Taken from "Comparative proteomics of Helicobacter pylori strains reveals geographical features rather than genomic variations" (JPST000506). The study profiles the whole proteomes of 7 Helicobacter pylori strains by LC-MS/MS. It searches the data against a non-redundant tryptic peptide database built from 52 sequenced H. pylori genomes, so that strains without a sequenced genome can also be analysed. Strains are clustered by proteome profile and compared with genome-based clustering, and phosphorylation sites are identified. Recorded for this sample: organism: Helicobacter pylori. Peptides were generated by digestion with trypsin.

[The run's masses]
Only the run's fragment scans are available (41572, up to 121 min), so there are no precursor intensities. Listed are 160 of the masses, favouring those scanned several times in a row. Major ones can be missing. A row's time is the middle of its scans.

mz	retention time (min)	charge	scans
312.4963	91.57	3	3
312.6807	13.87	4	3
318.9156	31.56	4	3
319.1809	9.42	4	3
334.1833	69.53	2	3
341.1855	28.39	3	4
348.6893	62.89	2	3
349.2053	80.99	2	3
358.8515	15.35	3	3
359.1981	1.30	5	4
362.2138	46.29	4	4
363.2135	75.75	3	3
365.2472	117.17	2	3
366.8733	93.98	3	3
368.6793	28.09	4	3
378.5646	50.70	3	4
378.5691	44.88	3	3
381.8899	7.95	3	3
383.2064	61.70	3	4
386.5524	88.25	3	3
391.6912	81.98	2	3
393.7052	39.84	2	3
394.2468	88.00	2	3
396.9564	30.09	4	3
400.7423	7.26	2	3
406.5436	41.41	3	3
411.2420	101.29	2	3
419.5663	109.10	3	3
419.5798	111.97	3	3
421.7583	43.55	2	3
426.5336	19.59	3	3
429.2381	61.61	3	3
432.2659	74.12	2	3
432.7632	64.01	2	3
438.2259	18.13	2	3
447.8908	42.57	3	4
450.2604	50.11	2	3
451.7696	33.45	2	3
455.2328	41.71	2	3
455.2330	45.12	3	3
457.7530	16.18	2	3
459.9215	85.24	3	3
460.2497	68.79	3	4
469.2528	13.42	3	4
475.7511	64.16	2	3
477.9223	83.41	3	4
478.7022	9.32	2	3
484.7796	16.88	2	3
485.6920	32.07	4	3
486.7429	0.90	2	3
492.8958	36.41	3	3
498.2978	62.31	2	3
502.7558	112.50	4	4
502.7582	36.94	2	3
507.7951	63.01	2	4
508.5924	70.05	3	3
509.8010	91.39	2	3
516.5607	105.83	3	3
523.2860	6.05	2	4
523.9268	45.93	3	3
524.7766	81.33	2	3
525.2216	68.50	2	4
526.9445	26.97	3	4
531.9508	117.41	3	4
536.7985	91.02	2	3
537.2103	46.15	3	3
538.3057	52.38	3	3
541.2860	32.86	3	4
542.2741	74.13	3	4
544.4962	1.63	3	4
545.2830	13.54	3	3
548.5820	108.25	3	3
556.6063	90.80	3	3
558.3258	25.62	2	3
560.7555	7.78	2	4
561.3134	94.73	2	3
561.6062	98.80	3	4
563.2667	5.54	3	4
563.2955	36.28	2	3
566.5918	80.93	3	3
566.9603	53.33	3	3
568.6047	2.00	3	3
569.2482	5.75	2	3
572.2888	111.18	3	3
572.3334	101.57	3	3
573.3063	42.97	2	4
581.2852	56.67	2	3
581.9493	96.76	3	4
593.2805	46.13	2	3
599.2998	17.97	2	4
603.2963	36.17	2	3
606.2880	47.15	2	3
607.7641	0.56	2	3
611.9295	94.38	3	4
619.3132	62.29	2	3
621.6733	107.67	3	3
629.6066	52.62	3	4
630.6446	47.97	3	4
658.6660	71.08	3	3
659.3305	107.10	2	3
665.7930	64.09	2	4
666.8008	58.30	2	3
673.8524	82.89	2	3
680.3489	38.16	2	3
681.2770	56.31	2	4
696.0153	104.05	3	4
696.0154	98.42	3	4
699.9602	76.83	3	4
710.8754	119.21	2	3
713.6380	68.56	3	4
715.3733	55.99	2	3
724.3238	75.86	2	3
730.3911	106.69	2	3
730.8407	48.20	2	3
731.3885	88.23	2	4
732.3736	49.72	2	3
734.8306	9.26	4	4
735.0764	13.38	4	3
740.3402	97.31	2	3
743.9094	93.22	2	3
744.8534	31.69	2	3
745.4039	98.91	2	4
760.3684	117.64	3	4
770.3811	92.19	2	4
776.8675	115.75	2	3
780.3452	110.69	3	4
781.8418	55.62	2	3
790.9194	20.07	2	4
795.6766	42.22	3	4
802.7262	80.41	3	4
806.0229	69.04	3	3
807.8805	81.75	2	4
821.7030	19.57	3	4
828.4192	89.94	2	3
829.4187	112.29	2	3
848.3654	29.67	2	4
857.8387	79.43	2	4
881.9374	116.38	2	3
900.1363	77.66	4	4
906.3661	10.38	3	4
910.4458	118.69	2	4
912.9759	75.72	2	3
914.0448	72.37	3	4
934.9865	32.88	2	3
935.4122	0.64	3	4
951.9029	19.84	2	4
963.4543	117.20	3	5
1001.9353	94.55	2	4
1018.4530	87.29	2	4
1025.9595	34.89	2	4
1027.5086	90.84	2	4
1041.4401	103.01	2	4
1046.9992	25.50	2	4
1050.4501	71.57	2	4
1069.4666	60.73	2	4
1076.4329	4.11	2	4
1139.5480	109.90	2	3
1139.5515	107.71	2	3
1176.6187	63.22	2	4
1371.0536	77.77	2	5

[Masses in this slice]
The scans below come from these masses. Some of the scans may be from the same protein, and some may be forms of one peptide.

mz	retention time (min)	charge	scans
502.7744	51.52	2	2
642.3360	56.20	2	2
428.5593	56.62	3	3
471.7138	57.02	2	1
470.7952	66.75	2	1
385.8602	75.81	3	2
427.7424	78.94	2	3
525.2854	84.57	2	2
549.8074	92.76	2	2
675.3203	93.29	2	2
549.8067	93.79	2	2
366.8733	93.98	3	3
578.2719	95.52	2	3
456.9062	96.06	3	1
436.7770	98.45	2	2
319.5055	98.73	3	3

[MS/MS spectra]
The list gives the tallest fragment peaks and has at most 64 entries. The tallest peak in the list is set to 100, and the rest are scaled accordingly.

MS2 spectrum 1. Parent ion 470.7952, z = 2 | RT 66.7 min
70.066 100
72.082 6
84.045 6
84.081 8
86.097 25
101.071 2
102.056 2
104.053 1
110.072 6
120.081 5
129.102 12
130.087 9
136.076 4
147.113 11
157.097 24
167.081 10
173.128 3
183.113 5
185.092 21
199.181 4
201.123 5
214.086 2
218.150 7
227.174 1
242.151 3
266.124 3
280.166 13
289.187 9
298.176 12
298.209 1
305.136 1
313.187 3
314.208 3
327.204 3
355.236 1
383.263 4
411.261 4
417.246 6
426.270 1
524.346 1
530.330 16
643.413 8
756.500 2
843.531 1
Best match: PSLILQAAK
Reliability: 0.99
Also possible: -
Source protein: D,D-heptose 1,7-bisphosphate phosphatase (BB468_04030, A0AB36S0G6)
Explained peaks:
147.113 y1+ +K
218.150 y2+ +A
289.187 y3+ +A
417.246 y4+ +Q
530.330 y5+ +L
643.413 y6+ +I
756.500 y7+ +L
843.531 y8+ +S
185.092 b2+ +PS
298.176 b3+ +L
411.261 b4+ +I
524.346 b5+ +L
129.102 y1-H2O+
130.087 y1-NH3+
201.123 y2-NH3+
167.081 b2-H2O+
280.166 b3-H2O+
157.097 a2+
383.263 a4+
199.181 int LI-CO
227.174 int LI
242.151 int LQ
313.187 int LQA
314.208 int SLI
355.236 int ILQ
426.270 int ILQA
70.066 P immonium
84.045 Q-NH3 immonium
84.081 K-NH3 immonium
86.097 L/I immonium
101.071 Q immonium

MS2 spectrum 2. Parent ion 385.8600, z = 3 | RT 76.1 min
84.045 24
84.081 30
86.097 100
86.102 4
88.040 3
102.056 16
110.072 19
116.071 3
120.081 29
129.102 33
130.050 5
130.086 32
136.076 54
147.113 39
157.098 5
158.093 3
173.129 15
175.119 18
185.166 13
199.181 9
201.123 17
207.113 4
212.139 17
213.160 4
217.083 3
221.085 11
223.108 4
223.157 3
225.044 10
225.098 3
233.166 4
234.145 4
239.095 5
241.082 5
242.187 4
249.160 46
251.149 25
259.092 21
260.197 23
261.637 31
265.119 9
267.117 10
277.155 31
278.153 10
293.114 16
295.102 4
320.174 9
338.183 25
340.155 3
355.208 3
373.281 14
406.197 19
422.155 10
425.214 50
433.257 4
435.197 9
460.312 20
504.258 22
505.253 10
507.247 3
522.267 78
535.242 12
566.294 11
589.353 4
Best match: LYEEVPSYR
Reliability: 0.99
Also possible: -
Source protein: Catalase-related peroxidase (HG562_02535, A0AAE7P7B4)
Explained peaks:
175.119 y1+ +R
338.183 y2+ +Y
425.214 y3+ +S
522.267 y4+ +P
261.637 y4++
277.155 b2+ +LY
406.197 b3+ +E
535.242 b4+ +E
158.093 y1-NH3+
320.174 y2-H2O+
504.258 y4-H2O+
249.160 a2+
507.247 a4+
241.082 int EE-H2O
259.092 int EE
265.119 int YE-CO
293.114 int YE
422.155 int YEE
84.045 E-H2O immonium
86.097 L/I immonium
102.056 E immonium
136.076 Y immonium

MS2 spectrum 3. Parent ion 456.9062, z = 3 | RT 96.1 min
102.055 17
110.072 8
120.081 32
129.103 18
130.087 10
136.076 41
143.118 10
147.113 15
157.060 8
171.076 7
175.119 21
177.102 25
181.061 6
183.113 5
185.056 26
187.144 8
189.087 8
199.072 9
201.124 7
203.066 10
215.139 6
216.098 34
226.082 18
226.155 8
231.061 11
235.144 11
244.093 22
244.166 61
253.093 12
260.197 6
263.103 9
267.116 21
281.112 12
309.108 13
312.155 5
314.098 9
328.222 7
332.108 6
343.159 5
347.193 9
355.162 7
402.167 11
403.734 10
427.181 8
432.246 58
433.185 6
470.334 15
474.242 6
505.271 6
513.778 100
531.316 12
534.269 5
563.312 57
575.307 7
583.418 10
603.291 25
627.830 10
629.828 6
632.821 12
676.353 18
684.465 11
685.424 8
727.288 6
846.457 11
Best match: NEVYGITFNRR
Reliability: 0.99
Also possible: -
Source protein: Catalase-related peroxidase (HG562_02535, A0AAE7P7B4)
Explained peaks:
175.119 y1+ +R
347.193 y5++
403.734 y6++ +I
432.246 y7++ +G
513.778 y8++ +Y
563.312 y9++ +V
627.830 y10++ +E
244.093 b2+ +NE
343.159 b3+ +V
575.307 y4-NH3+
676.353 y5-NH3+
846.457 y7-NH3+
226.082 b2-H2O+
216.098 a2+
187.144 int IT-CO
215.139 int IT
102.055 E immonium
120.081 F immonium
136.076 Y immonium

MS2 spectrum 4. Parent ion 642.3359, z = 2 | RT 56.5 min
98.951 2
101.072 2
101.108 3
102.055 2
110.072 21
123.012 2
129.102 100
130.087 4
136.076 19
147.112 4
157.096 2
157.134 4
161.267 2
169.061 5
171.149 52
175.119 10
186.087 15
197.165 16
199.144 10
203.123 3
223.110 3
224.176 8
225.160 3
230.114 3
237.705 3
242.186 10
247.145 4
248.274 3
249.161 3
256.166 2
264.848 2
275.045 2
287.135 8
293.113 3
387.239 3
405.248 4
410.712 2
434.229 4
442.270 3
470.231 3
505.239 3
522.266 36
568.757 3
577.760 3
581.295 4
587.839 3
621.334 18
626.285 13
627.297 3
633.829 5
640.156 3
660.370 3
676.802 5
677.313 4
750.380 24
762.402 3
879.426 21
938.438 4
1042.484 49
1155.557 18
Against scan 2, this peptide measures about 128.10 Da heavier. Recurring here: that scan's y1+ and y4+. Shifted by that mass: scan 2's b2+ to 405.248 (b3+ here).
Best match: KLYEEVPSYR
Reliability: 0.99
Also possible: -
Source protein: Catalase-related peroxidase (HG562_02535, A0AAE7P7B4)
Explained peaks:
175.119 y1+ +R
522.266 y4+ +PSY
621.334 y5+ +V
750.380 y6+ +E
879.426 y7+ +E
1042.484 y8+ +Y
1155.557 y9+ +L
242.186 b2+ +KL
405.248 b3+ +Y
762.402 b6+ +EEV
505.239 y4-NH3+
224.176 b2-H2O+
225.160 b2-NH3+
387.239 b3-H2O+
101.108 a1+
633.829 precursor-NH3++
293.113 int YE
102.055 E immonium
136.076 Y immonium

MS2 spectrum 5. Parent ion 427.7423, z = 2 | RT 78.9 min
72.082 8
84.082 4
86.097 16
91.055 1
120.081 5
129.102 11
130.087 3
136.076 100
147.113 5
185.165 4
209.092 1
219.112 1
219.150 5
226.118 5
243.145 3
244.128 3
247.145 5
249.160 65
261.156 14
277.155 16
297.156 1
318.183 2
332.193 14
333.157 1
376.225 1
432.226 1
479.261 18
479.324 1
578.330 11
Best match: YLVFANK
Reliability: 0.99
Also possible: -
Source protein: Catalase-related peroxidase (HG562_02535, A0AAE7P7B4)
Explained peaks:
147.113 y1+ +K
261.156 y2+ +N
332.193 y3+ +A
479.261 y4+ +F
578.330 y5+ +V
277.155 b2+ +YL
376.225 b3+ +V
129.102 y1-H2O+
130.087 y1-NH3+
243.145 y2-H2O+
244.128 y2-NH3+
249.160 a2+
219.112 int FA
219.150 int VF-CO
247.145 int VF
318.183 int VFA
333.157 int FAN
432.226 int VFAN
72.082 V immonium
84.082 K-NH3 immonium
86.097 L/I immonium
120.081 F immonium
136.076 Y immonium

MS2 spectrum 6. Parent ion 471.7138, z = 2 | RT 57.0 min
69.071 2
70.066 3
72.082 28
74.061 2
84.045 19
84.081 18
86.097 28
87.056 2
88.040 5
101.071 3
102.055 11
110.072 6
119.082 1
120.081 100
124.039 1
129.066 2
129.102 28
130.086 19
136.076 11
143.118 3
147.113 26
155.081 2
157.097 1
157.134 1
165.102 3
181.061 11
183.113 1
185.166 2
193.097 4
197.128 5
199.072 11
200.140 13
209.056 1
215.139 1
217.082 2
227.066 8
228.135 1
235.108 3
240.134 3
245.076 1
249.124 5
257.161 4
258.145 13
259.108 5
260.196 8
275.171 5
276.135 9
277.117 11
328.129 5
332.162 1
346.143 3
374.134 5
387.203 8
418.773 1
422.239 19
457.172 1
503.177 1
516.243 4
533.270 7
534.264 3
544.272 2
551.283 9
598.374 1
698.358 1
Best match: EDFEFQK
Reliability: 0.99
Also possible: -
Source protein: D,D-heptose 1,7-bisphosphate phosphatase (BB468_04030, A0AB36S0G6)
Explained peaks:
147.113 y1+ +K
275.171 y2+ +Q
422.239 y3+ +F
551.283 y4+ +E
245.076 b2+ +ED
129.102 y1-H2O+
130.086 y1-NH3+
257.161 y2-H2O+
258.145 y2-NH3+
533.270 y4-H2O+
227.066 b2-H2O+
374.134 b3-H2O+
503.177 b4-H2O+
102.055 a1+
217.082 a2+
249.124 int FE-CO
259.108 int FE-H2O
276.135 int FQ
277.117 int FE
84.045 E-H2O immonium
84.081 K-NH3 immonium
88.040 D immonium
101.071 Q immonium
120.081 F immonium

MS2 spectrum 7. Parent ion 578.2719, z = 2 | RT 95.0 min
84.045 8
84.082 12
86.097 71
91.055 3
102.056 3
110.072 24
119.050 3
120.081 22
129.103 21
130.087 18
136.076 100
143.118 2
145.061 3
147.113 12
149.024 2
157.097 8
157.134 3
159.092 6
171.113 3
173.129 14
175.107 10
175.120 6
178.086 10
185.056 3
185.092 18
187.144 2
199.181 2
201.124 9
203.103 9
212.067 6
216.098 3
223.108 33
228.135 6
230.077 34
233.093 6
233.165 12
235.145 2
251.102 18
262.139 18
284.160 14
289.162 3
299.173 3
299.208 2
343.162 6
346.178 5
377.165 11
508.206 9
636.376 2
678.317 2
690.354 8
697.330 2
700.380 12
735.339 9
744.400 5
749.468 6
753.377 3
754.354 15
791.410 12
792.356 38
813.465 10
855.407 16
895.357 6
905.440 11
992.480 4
Best match: YSLGGVAMDDK
Reliability: 0.99
Also possible: -
Source protein: Catalase-related peroxidase (HG562_02535, A0AAE7P7B4)
Explained peaks:
147.113 y1+ +K
262.139 y2+ +D
377.165 y3+ +D
508.206 y4+ +M
678.317 y6+ +VA
735.339 y7+ +G
792.356 y8+ +G
905.440 y9+ +L
992.480 y10+ +S
251.102 b2+ +YS
129.103 y1-H2O+
130.087 y1-NH3+
233.093 b2-H2O+
346.178 b3-H2O+
223.108 a2+
143.118 int LG-CO
157.097 int GV
171.113 int LG
173.129 int SL-CO
201.124 int SL
228.135 int LGG
84.082 K-NH3 immonium
86.097 L/I immonium
136.076 Y immonium

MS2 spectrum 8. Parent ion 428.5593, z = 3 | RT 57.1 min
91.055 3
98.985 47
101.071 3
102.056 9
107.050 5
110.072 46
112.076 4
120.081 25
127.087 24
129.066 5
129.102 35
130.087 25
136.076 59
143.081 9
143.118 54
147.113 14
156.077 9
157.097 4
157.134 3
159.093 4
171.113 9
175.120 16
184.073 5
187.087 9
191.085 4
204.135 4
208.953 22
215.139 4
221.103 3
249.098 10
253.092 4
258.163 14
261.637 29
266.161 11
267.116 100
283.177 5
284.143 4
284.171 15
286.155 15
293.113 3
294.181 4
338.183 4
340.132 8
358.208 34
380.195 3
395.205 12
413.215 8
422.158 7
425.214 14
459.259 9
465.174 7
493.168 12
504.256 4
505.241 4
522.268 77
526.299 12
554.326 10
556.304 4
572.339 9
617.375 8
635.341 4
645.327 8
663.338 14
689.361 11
Relative to scan 2, the neutral mass is about 128.10 Da heavier. The peaks in common include scan 2's y1+, y2+, y3+, y4+ and y4++. Moved by the same mass: scan 2's b4+ to 663.338 (b5+ here).
Best match: KLYEEVPSYR
Reliability: 0.99
Also possible: -
Source protein: Catalase-related peroxidase (HG562_02535, A0AAE7P7B4)
Explained peaks:
175.120 y1+ +R
338.183 y2+ +Y
425.214 y3+ +S
522.268 y4+ +P
261.637 y4++
663.338 b5+
504.256 y4-H2O+
505.241 y4-NH3+
645.327 b5-H2O+
635.341 a5+
422.158 int YEE
102.056 E immonium
136.076 Y immonium

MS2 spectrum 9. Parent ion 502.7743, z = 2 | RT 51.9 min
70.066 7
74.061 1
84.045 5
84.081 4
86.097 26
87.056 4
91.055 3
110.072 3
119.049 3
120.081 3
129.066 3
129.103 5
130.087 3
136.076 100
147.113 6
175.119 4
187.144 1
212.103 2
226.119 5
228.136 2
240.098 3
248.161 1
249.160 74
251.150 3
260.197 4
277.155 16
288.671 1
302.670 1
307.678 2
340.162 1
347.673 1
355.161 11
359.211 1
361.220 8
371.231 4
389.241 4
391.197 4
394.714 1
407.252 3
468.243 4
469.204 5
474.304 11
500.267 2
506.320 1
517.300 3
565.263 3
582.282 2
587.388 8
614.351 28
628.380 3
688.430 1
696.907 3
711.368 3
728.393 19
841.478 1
Best match: YLNPQELK
Reliability: 0.99
Also possible: -
Source protein: Catalase-related peroxidase (HG562_02535, A0AAE7P7B4)
Explained peaks:
147.113 y1+ +K
260.197 y2+ +L
389.241 y3+ +E
517.300 y4+ +Q
614.351 y5+ +P
307.678 y5++
728.393 y6+ +N
841.478 y7+ +L
277.155 b2+ +YL
391.197 b3+ +N
129.103 y1-H2O+
130.087 y1-NH3+
371.231 y3-H2O+
500.267 y4-NH3+
711.368 y6-NH3+
249.160 a2+
212.103 int NP
226.119 int PQ
228.136 int LN
340.162 int NPQ
355.161 int PQE
468.243 int PQEL
469.204 int NPQE
70.066 P immonium
84.045 E-H2O immonium
84.081 K-NH3 immonium
86.097 L/I immonium
87.056 N immonium
136.076 Y immonium
Likely also present: IHRVPNTTLISVR (3+), giving y1+ 175.119, b2+ 251.150, y3+ 361.220, b3+ 407.252, y4+ 474.304, b4+ 506.320, y5+ 587.388

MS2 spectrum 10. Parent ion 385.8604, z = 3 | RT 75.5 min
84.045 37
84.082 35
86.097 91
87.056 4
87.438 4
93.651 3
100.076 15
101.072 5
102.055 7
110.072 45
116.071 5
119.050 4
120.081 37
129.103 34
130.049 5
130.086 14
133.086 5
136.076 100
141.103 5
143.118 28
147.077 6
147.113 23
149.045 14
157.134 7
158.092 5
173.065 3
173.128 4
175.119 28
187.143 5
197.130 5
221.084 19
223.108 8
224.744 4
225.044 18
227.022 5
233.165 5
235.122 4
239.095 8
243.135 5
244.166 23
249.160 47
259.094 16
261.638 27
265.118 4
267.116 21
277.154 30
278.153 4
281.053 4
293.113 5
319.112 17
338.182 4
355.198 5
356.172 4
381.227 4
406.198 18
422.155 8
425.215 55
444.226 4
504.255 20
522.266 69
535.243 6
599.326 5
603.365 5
The same precursor as scan 2. The peaks in common include scan 2's b2+, b3+, b4+, y1+, y2+, y3+, y4+ and y4++.
Best match: LYEEVPSYR
Reliability: 0.99
Also possible: -
Source protein: Catalase-related peroxidase (HG562_02535, A0AAE7P7B4)
Explained peaks:
175.119 y1+ +R
338.182 y2+ +Y
425.215 y3+ +S
522.266 y4+ +P
261.638 y4++
277.154 b2+ +LY
406.198 b3+ +E
535.243 b4+ +E
158.092 y1-NH3+
504.255 y4-H2O+
249.160 a2+
197.130 int VP
259.094 int EE
265.118 int YE-CO
293.113 int YE
422.155 int YEE
84.045 E-H2O immonium
86.097 L/I immonium
102.055 E immonium
136.076 Y immonium

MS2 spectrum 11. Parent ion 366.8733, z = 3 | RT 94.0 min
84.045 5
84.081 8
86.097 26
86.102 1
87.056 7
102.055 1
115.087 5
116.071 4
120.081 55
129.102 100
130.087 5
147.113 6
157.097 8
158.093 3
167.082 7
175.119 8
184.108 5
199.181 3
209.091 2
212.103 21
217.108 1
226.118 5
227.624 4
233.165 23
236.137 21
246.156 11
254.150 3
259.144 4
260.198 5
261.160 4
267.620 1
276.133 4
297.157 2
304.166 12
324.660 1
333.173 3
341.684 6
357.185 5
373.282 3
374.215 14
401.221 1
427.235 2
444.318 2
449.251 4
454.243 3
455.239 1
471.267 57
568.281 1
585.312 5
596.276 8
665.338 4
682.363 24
Best match: GVFLPNPQAR
Reliability: 0.99
Also possible: -
Source protein: a variant or close relative of Catalase-related peroxidase (HG562_02535, A0AAE7P7B4)
Explained peaks:
175.119 y1+ +R
246.156 y2+ +A
374.215 y3+ +Q
471.267 y4+ +P
236.137 y4++
585.312 y5+ +N
682.363 y6+ +P
341.684 y6++
157.097 b2+ +GV
304.166 b3+ +F
158.093 y1-NH3+
357.185 y3-NH3+
454.243 y4-NH3+
227.624 y4-NH3++
568.281 y5-NH3+
665.338 y6-NH3+
333.173 y6-NH3++
129.102 a2+
184.108 int PN-CO
212.103 int PN
226.118 int PQ
233.165 int FL-CO
261.160 int FL
297.157 int PQA
84.045 Q-NH3 immonium
86.097 L/I immonium
87.056 N immonium
120.081 F immonium

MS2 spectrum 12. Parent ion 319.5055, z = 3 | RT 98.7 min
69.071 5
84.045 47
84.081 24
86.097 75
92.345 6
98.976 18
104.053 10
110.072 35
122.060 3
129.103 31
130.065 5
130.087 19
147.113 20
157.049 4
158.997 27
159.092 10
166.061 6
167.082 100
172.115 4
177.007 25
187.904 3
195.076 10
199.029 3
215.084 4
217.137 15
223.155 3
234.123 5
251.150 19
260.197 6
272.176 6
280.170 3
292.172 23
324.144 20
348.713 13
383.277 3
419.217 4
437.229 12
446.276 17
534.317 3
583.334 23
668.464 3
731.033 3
Best match: EMIHWIK
Reliability: 0.99
Also possible: -
Source protein: a variant or close relative of D,D-heptose 1,7-bisphosphate phosphatase (BB468_04030, A0AB36S0G6)
Explained peaks:
147.113 y1+ +K
260.197 y2+ +I
446.276 y3+ +W
583.334 y4+ +H
292.172 y4++
348.713 y5++ +I
129.103 y1-H2O+
130.087 y1-NH3+
437.229 int IHW
84.045 E-H2O immonium
84.081 K-NH3 immonium
86.097 L/I immonium
104.053 M immonium
110.072 H immonium
159.092 W immonium

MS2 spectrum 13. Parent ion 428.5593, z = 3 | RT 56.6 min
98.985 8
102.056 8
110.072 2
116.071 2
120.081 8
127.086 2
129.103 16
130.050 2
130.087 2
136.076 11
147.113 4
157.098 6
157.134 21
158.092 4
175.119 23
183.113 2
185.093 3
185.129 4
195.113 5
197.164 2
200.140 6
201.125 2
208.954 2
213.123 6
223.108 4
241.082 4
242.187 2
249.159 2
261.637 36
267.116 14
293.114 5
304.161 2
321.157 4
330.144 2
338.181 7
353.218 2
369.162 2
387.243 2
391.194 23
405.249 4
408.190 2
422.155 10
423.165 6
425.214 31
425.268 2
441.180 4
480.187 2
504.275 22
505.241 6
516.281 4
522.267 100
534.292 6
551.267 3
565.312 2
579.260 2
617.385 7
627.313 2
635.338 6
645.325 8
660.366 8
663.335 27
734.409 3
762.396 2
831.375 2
The same precursor as scan 8. Shared peaks include scan 8's b5+, y1+, y2+, y3+, y4+ and y4++.
Best match: KLYEEVPSYR
Reliability: 0.99
Also possible: -
Source protein: Catalase-related peroxidase (HG562_02535, A0AAE7P7B4)
Explained peaks:
175.119 y1+ +R
338.181 y2+ +Y
425.214 y3+ +S
522.267 y4+ +P
261.637 y4++
242.187 b2+ +KL
405.249 b3+ +Y
534.292 b4+ +E
663.335 b5+ +E
762.396 b6+ +V
158.092 y1-NH3+
321.157 y2-NH3+
408.190 y3-NH3+
505.241 y4-NH3+
387.243 b3-H2O+
516.281 b4-H2O+
645.325 b5-H2O+
635.338 a5+
734.409 a6+
157.098 int PS-CO
185.093 int PS
293.114 int YE
422.155 int YEE
102.056 E immonium
136.076 Y immonium

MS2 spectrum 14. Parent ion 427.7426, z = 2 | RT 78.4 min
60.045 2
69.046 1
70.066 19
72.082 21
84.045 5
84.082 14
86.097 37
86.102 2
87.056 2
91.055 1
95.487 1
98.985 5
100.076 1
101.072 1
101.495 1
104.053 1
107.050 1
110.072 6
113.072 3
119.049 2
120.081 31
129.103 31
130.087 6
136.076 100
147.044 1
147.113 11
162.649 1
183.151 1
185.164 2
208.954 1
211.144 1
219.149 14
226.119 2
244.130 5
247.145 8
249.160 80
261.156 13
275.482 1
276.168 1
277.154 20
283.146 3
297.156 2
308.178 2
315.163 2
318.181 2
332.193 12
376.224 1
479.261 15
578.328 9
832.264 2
The same precursor as scan 5. The peaks in common include scan 5's b2+, b3+, y1+, y2+, y3+, y4+ and y5+.
Best match: YLVFANK
Reliability: 0.98
Also possible: -
Source protein: Catalase-related peroxidase (HG562_02535, A0AAE7P7B4)
Explained peaks:
147.113 y1+ +K
261.156 y2+ +N
332.193 y3+ +A
479.261 y4+ +F
578.328 y5+ +V
277.154 b2+ +YL
376.224 b3+ +V
129.103 y1-H2O+
130.087 y1-NH3+
244.130 y2-NH3+
315.163 y3-NH3+
249.160 a2+
219.149 int VF-CO
247.145 int VF
318.181 int VFA
72.082 V immonium
84.082 K-NH3 immonium
86.097 L/I immonium
87.056 N immonium
120.081 F immonium
136.076 Y immonium

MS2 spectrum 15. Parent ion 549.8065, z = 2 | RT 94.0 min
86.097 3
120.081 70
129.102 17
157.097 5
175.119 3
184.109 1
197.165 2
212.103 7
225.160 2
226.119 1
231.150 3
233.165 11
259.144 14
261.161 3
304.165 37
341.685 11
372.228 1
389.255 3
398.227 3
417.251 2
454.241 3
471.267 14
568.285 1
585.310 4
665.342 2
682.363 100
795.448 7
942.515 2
Same neutral mass as scan 11, in a different charge state and at about the same time. The peaks in common include that scan's b2+, b3+, y1+, y4+, y5+, y6+ and y6++.
Best match: GVFLPNPQAR
Reliability: 0.99
Also possible: -
Source protein: a variant or close relative of Catalase-related peroxidase (HG562_02535, A0AAE7P7B4)
Explained peaks:
175.119 y1+ +R
471.267 y4+ +PQA
585.310 y5+ +N
682.363 y6+ +P
341.685 y6++
795.448 y7+ +L
398.227 y7++
942.515 y8+ +F
157.097 b2+ +GV
304.165 b3+ +F
417.251 b4+ +L
454.241 y4-NH3+
568.285 y5-NH3+
665.342 y6-NH3+
129.102 a2+
389.255 a4+
184.109 int PN-CO
212.103 int PN
226.119 int PQ
233.165 int FL-CO
261.161 int FL
86.097 L/I immonium
120.081 F immonium

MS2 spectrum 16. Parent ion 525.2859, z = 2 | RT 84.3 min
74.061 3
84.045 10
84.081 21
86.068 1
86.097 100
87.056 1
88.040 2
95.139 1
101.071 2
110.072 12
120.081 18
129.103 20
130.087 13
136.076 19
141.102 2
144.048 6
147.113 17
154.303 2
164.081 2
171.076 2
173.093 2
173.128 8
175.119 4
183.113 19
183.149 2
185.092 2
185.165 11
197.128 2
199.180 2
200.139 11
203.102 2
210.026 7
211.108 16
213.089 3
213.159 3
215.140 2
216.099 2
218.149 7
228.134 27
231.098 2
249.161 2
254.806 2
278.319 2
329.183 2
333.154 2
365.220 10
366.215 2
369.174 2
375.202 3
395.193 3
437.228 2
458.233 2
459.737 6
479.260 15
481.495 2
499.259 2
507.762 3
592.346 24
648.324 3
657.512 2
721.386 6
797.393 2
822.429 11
Best match: LNTEINFAK
Reliability: 0.99
Also possible: -
Source protein: Catalase-related peroxidase (HG562_02535, A0AAE7P7B4)
Explained peaks:
147.113 y1+ +K
218.149 y2+ +A
365.220 y3+ +F
479.260 y4+ +N
592.346 y5+ +I
721.386 y6+ +E
822.429 y7+ +T
228.134 b2+ +LN
329.183 b3+ +T
129.103 y1-H2O+
130.087 y1-NH3+
459.737 y8-H2O++
211.108 b2-NH3+
200.139 a2+
203.102 int TE-CO
213.089 int TE-H2O
216.099 int NT
231.098 int TE
333.154 int NFA
375.202 int INF
74.061 T immonium
84.045 E-H2O immonium
84.081 K-NH3 immonium
86.097 L/I immonium
87.056 N immonium
120.081 F immonium

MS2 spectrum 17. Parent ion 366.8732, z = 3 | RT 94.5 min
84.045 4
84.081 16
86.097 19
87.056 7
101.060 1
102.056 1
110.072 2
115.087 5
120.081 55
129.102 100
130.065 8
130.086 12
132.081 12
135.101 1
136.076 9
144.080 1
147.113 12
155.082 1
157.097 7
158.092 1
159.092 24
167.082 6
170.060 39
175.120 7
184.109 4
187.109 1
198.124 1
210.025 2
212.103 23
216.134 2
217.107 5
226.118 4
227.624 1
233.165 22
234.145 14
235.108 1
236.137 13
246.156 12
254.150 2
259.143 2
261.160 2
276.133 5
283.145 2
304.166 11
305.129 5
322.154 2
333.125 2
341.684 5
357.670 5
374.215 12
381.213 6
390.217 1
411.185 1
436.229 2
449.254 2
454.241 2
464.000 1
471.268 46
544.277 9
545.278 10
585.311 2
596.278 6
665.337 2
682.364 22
Same precursor as scan 11. Shared peaks include scan 11's y1+, y2+, y3+, y4+, y4++, y5+, y6+ and y6++.
Best match: GVFLPNPQAR
Reliability: 0.99
Also possible: -
Source protein: a variant or close relative of Catalase-related peroxidase (HG562_02535, A0AAE7P7B4)
Explained peaks:
175.120 y1+ +R
246.156 y2+ +A
374.215 y3+ +Q
471.268 y4+ +P
236.137 y4++
585.311 y5+ +N
682.364 y6+ +P
341.684 y6++
157.097 b2+ +GV
304.166 b3+ +F
158.092 y1-NH3+
454.241 y4-NH3+
227.624 y4-NH3++
665.337 y6-NH3+
129.102 a2+
184.109 int PN-CO
198.124 int PQ-CO
212.103 int PN
226.118 int PQ
233.165 int FL-CO
261.160 int FL
84.045 Q-NH3 immonium
86.097 L/I immonium
87.056 N immonium
120.081 F immonium

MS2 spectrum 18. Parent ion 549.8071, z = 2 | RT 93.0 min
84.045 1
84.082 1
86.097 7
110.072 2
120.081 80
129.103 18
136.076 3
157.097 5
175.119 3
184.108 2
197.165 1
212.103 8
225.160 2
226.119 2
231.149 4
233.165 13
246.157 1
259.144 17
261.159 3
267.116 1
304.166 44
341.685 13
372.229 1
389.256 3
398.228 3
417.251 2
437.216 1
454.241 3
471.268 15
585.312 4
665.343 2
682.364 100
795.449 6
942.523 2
Same precursor as scan 15. Shared peaks include that scan's y1+, y4+, y5+, y6+, y6++, y7+, y7++ and y8+.
Best match: GVFLPNPQAR
Reliability: 0.99
Also possible: -
Source protein: a variant or close relative of Catalase-related peroxidase (HG562_02535, A0AAE7P7B4)
Explained peaks:
175.119 y1+ +R
246.157 y2+ +A
471.268 y4+ +PQ
585.312 y5+ +N
682.364 y6+ +P
341.685 y6++
795.449 y7+ +L
398.228 y7++
942.523 y8+ +F
157.097 b2+ +GV
304.166 b3+ +F
417.251 b4+ +L
454.241 y4-NH3+
665.343 y6-NH3+
129.103 a2+
389.256 a4+
184.108 int PN-CO
212.103 int PN
226.119 int PQ
233.165 int FL-CO
261.159 int FL
437.216 int PNPQ
84.045 Q-NH3 immonium
86.097 L/I immonium
120.081 F immonium

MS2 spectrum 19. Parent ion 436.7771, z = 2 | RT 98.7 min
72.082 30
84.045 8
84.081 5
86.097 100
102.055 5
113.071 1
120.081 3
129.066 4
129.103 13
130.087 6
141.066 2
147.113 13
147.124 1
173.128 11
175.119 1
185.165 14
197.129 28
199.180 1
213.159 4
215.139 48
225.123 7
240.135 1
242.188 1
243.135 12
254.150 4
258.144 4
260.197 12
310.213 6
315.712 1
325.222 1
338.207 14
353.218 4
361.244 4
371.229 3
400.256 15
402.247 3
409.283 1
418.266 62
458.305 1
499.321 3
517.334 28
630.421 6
Best match: ELLVGTLK
Reliability: 0.99
Also possible: -
Source protein: Catalase-related peroxidase (HG562_02535, A0AAE7P7B4)
Explained peaks:
147.113 y1+ +K
260.197 y2+ +L
361.244 y3+ +T
418.266 y4+ +G
517.334 y5+ +V
630.421 y6+ +L
315.712 y6++
243.135 b2+ +EL
129.103 y1-H2O+
130.087 y1-NH3+
242.188 y2-H2O+
400.256 y4-H2O+
499.321 y5-H2O+
225.123 b2-H2O+
338.207 b3-H2O+
102.055 a1+
215.139 a2+
185.165 int LV-CO
213.159 int LV
240.135 int VGT-H2O
258.144 int VGT
371.229 int LVGT
72.082 V immonium
84.045 E-H2O immonium
84.081 K-NH3 immonium
86.097 L/I immonium

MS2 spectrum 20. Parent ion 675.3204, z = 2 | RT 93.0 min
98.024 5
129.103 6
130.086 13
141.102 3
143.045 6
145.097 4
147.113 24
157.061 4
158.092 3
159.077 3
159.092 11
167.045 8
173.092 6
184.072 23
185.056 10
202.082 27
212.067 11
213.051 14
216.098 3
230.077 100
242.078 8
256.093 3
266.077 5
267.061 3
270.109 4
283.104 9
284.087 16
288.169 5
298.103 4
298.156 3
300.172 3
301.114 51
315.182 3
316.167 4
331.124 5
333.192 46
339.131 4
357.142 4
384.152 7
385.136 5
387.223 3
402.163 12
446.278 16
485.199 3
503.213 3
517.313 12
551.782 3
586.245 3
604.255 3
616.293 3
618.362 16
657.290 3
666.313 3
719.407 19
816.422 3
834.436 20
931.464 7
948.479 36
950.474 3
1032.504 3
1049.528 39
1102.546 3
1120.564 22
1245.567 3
Best match: NDATNDTTALWK
Reliability: 0.99
Also possible: -
Source protein: Catalase-related peroxidase (HG562_02535, A0AAE7P7B4)
Explained peaks:
147.113 y1+ +K
333.192 y2+ +W
446.278 y3+ +L
517.313 y4+ +A
618.362 y5+ +T
719.407 y6+ +T
834.436 y7+ +D
948.479 y8+ +N
1049.528 y9+ +T
1120.564 y10+ +A
230.077 b2+ +ND
301.114 b3+ +A
402.163 b4+ +T
129.103 y1-H2O+
130.086 y1-NH3+
315.182 y2-H2O+
316.167 y2-NH3+
816.422 y7-H2O+
1032.504 y9-NH3+
1102.546 y10-H2O+
551.782 y10-H2O++
212.067 b2-H2O+
213.051 b2-NH3+
283.104 b3-H2O+
284.087 b3-NH3+
384.152 b4-H2O+
385.136 b4-NH3+
202.082 a2+
666.313 precursor-H2O++
145.097 int AT-CO
173.092 int AT
216.098 int TN
300.172 int LW
331.124 int TND
387.223 int TTAL
159.092 W immonium

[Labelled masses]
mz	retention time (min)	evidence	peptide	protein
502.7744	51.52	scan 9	YLNPQELK	Catalase-related peroxidase (A0AAE7P7B4)
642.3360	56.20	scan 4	KLYEEVPSYR	Catalase-related peroxidase (A0AAE7P7B4)
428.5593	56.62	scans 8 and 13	KLYEEVPSYR	Catalase-related peroxidase (A0AAE7P7B4)
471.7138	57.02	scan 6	EDFEFQK	D,D-heptose 1,7-bisphosphate phosphatase (A0AB36S0G6)
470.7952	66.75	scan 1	PSLILQAAK	D,D-heptose 1,7-bisphosphate phosphatase (A0AB36S0G6)
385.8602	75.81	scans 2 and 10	LYEEVPSYR	Catalase-related peroxidase (A0AAE7P7B4)
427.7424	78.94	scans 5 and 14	YLVFANK	Catalase-related peroxidase (A0AAE7P7B4)
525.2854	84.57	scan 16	LNTEINFAK	Catalase-related peroxidase (A0AAE7P7B4)
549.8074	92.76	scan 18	GVFLPNPQAR	a variant or close relative of Catalase-related peroxidase (A0AAE7P7B4)
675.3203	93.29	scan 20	NDATNDTTALWK	Catalase-related peroxidase (A0AAE7P7B4)
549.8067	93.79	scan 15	GVFLPNPQAR	a variant or close relative of Catalase-related peroxidase (A0AAE7P7B4)
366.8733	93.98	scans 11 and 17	GVFLPNPQAR	a variant or close relative of Catalase-related peroxidase (A0AAE7P7B4)
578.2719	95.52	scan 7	YSLGGVAMDDK	Catalase-related peroxidase (A0AAE7P7B4)
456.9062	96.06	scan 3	NEVYGITFNRR	Catalase-related peroxidase (A0AAE7P7B4)
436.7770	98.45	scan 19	ELLVGTLK	Catalase-related peroxidase (A0AAE7P7B4)
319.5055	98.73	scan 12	EMIHWIK	a variant or close relative of D,D-heptose 1,7-bisphosphate phosphatase (A0AB36S0G6)

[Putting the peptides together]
- Scans 1, 6 and 12: 3 peptides of D,D-heptose 1,7-bisphosphate phosphatase (BB468_04030, A0AB36S0G6) or of its close relatives.
- Scans 2, 3, 4, 5, 7, 8, 9, 10, 11, 13, 14, 15, 16, 17, 18, 19 and 20: 10 peptides of Catalase-related peroxidase (HG562_02535, A0AAE7P7B4) or of its close relatives.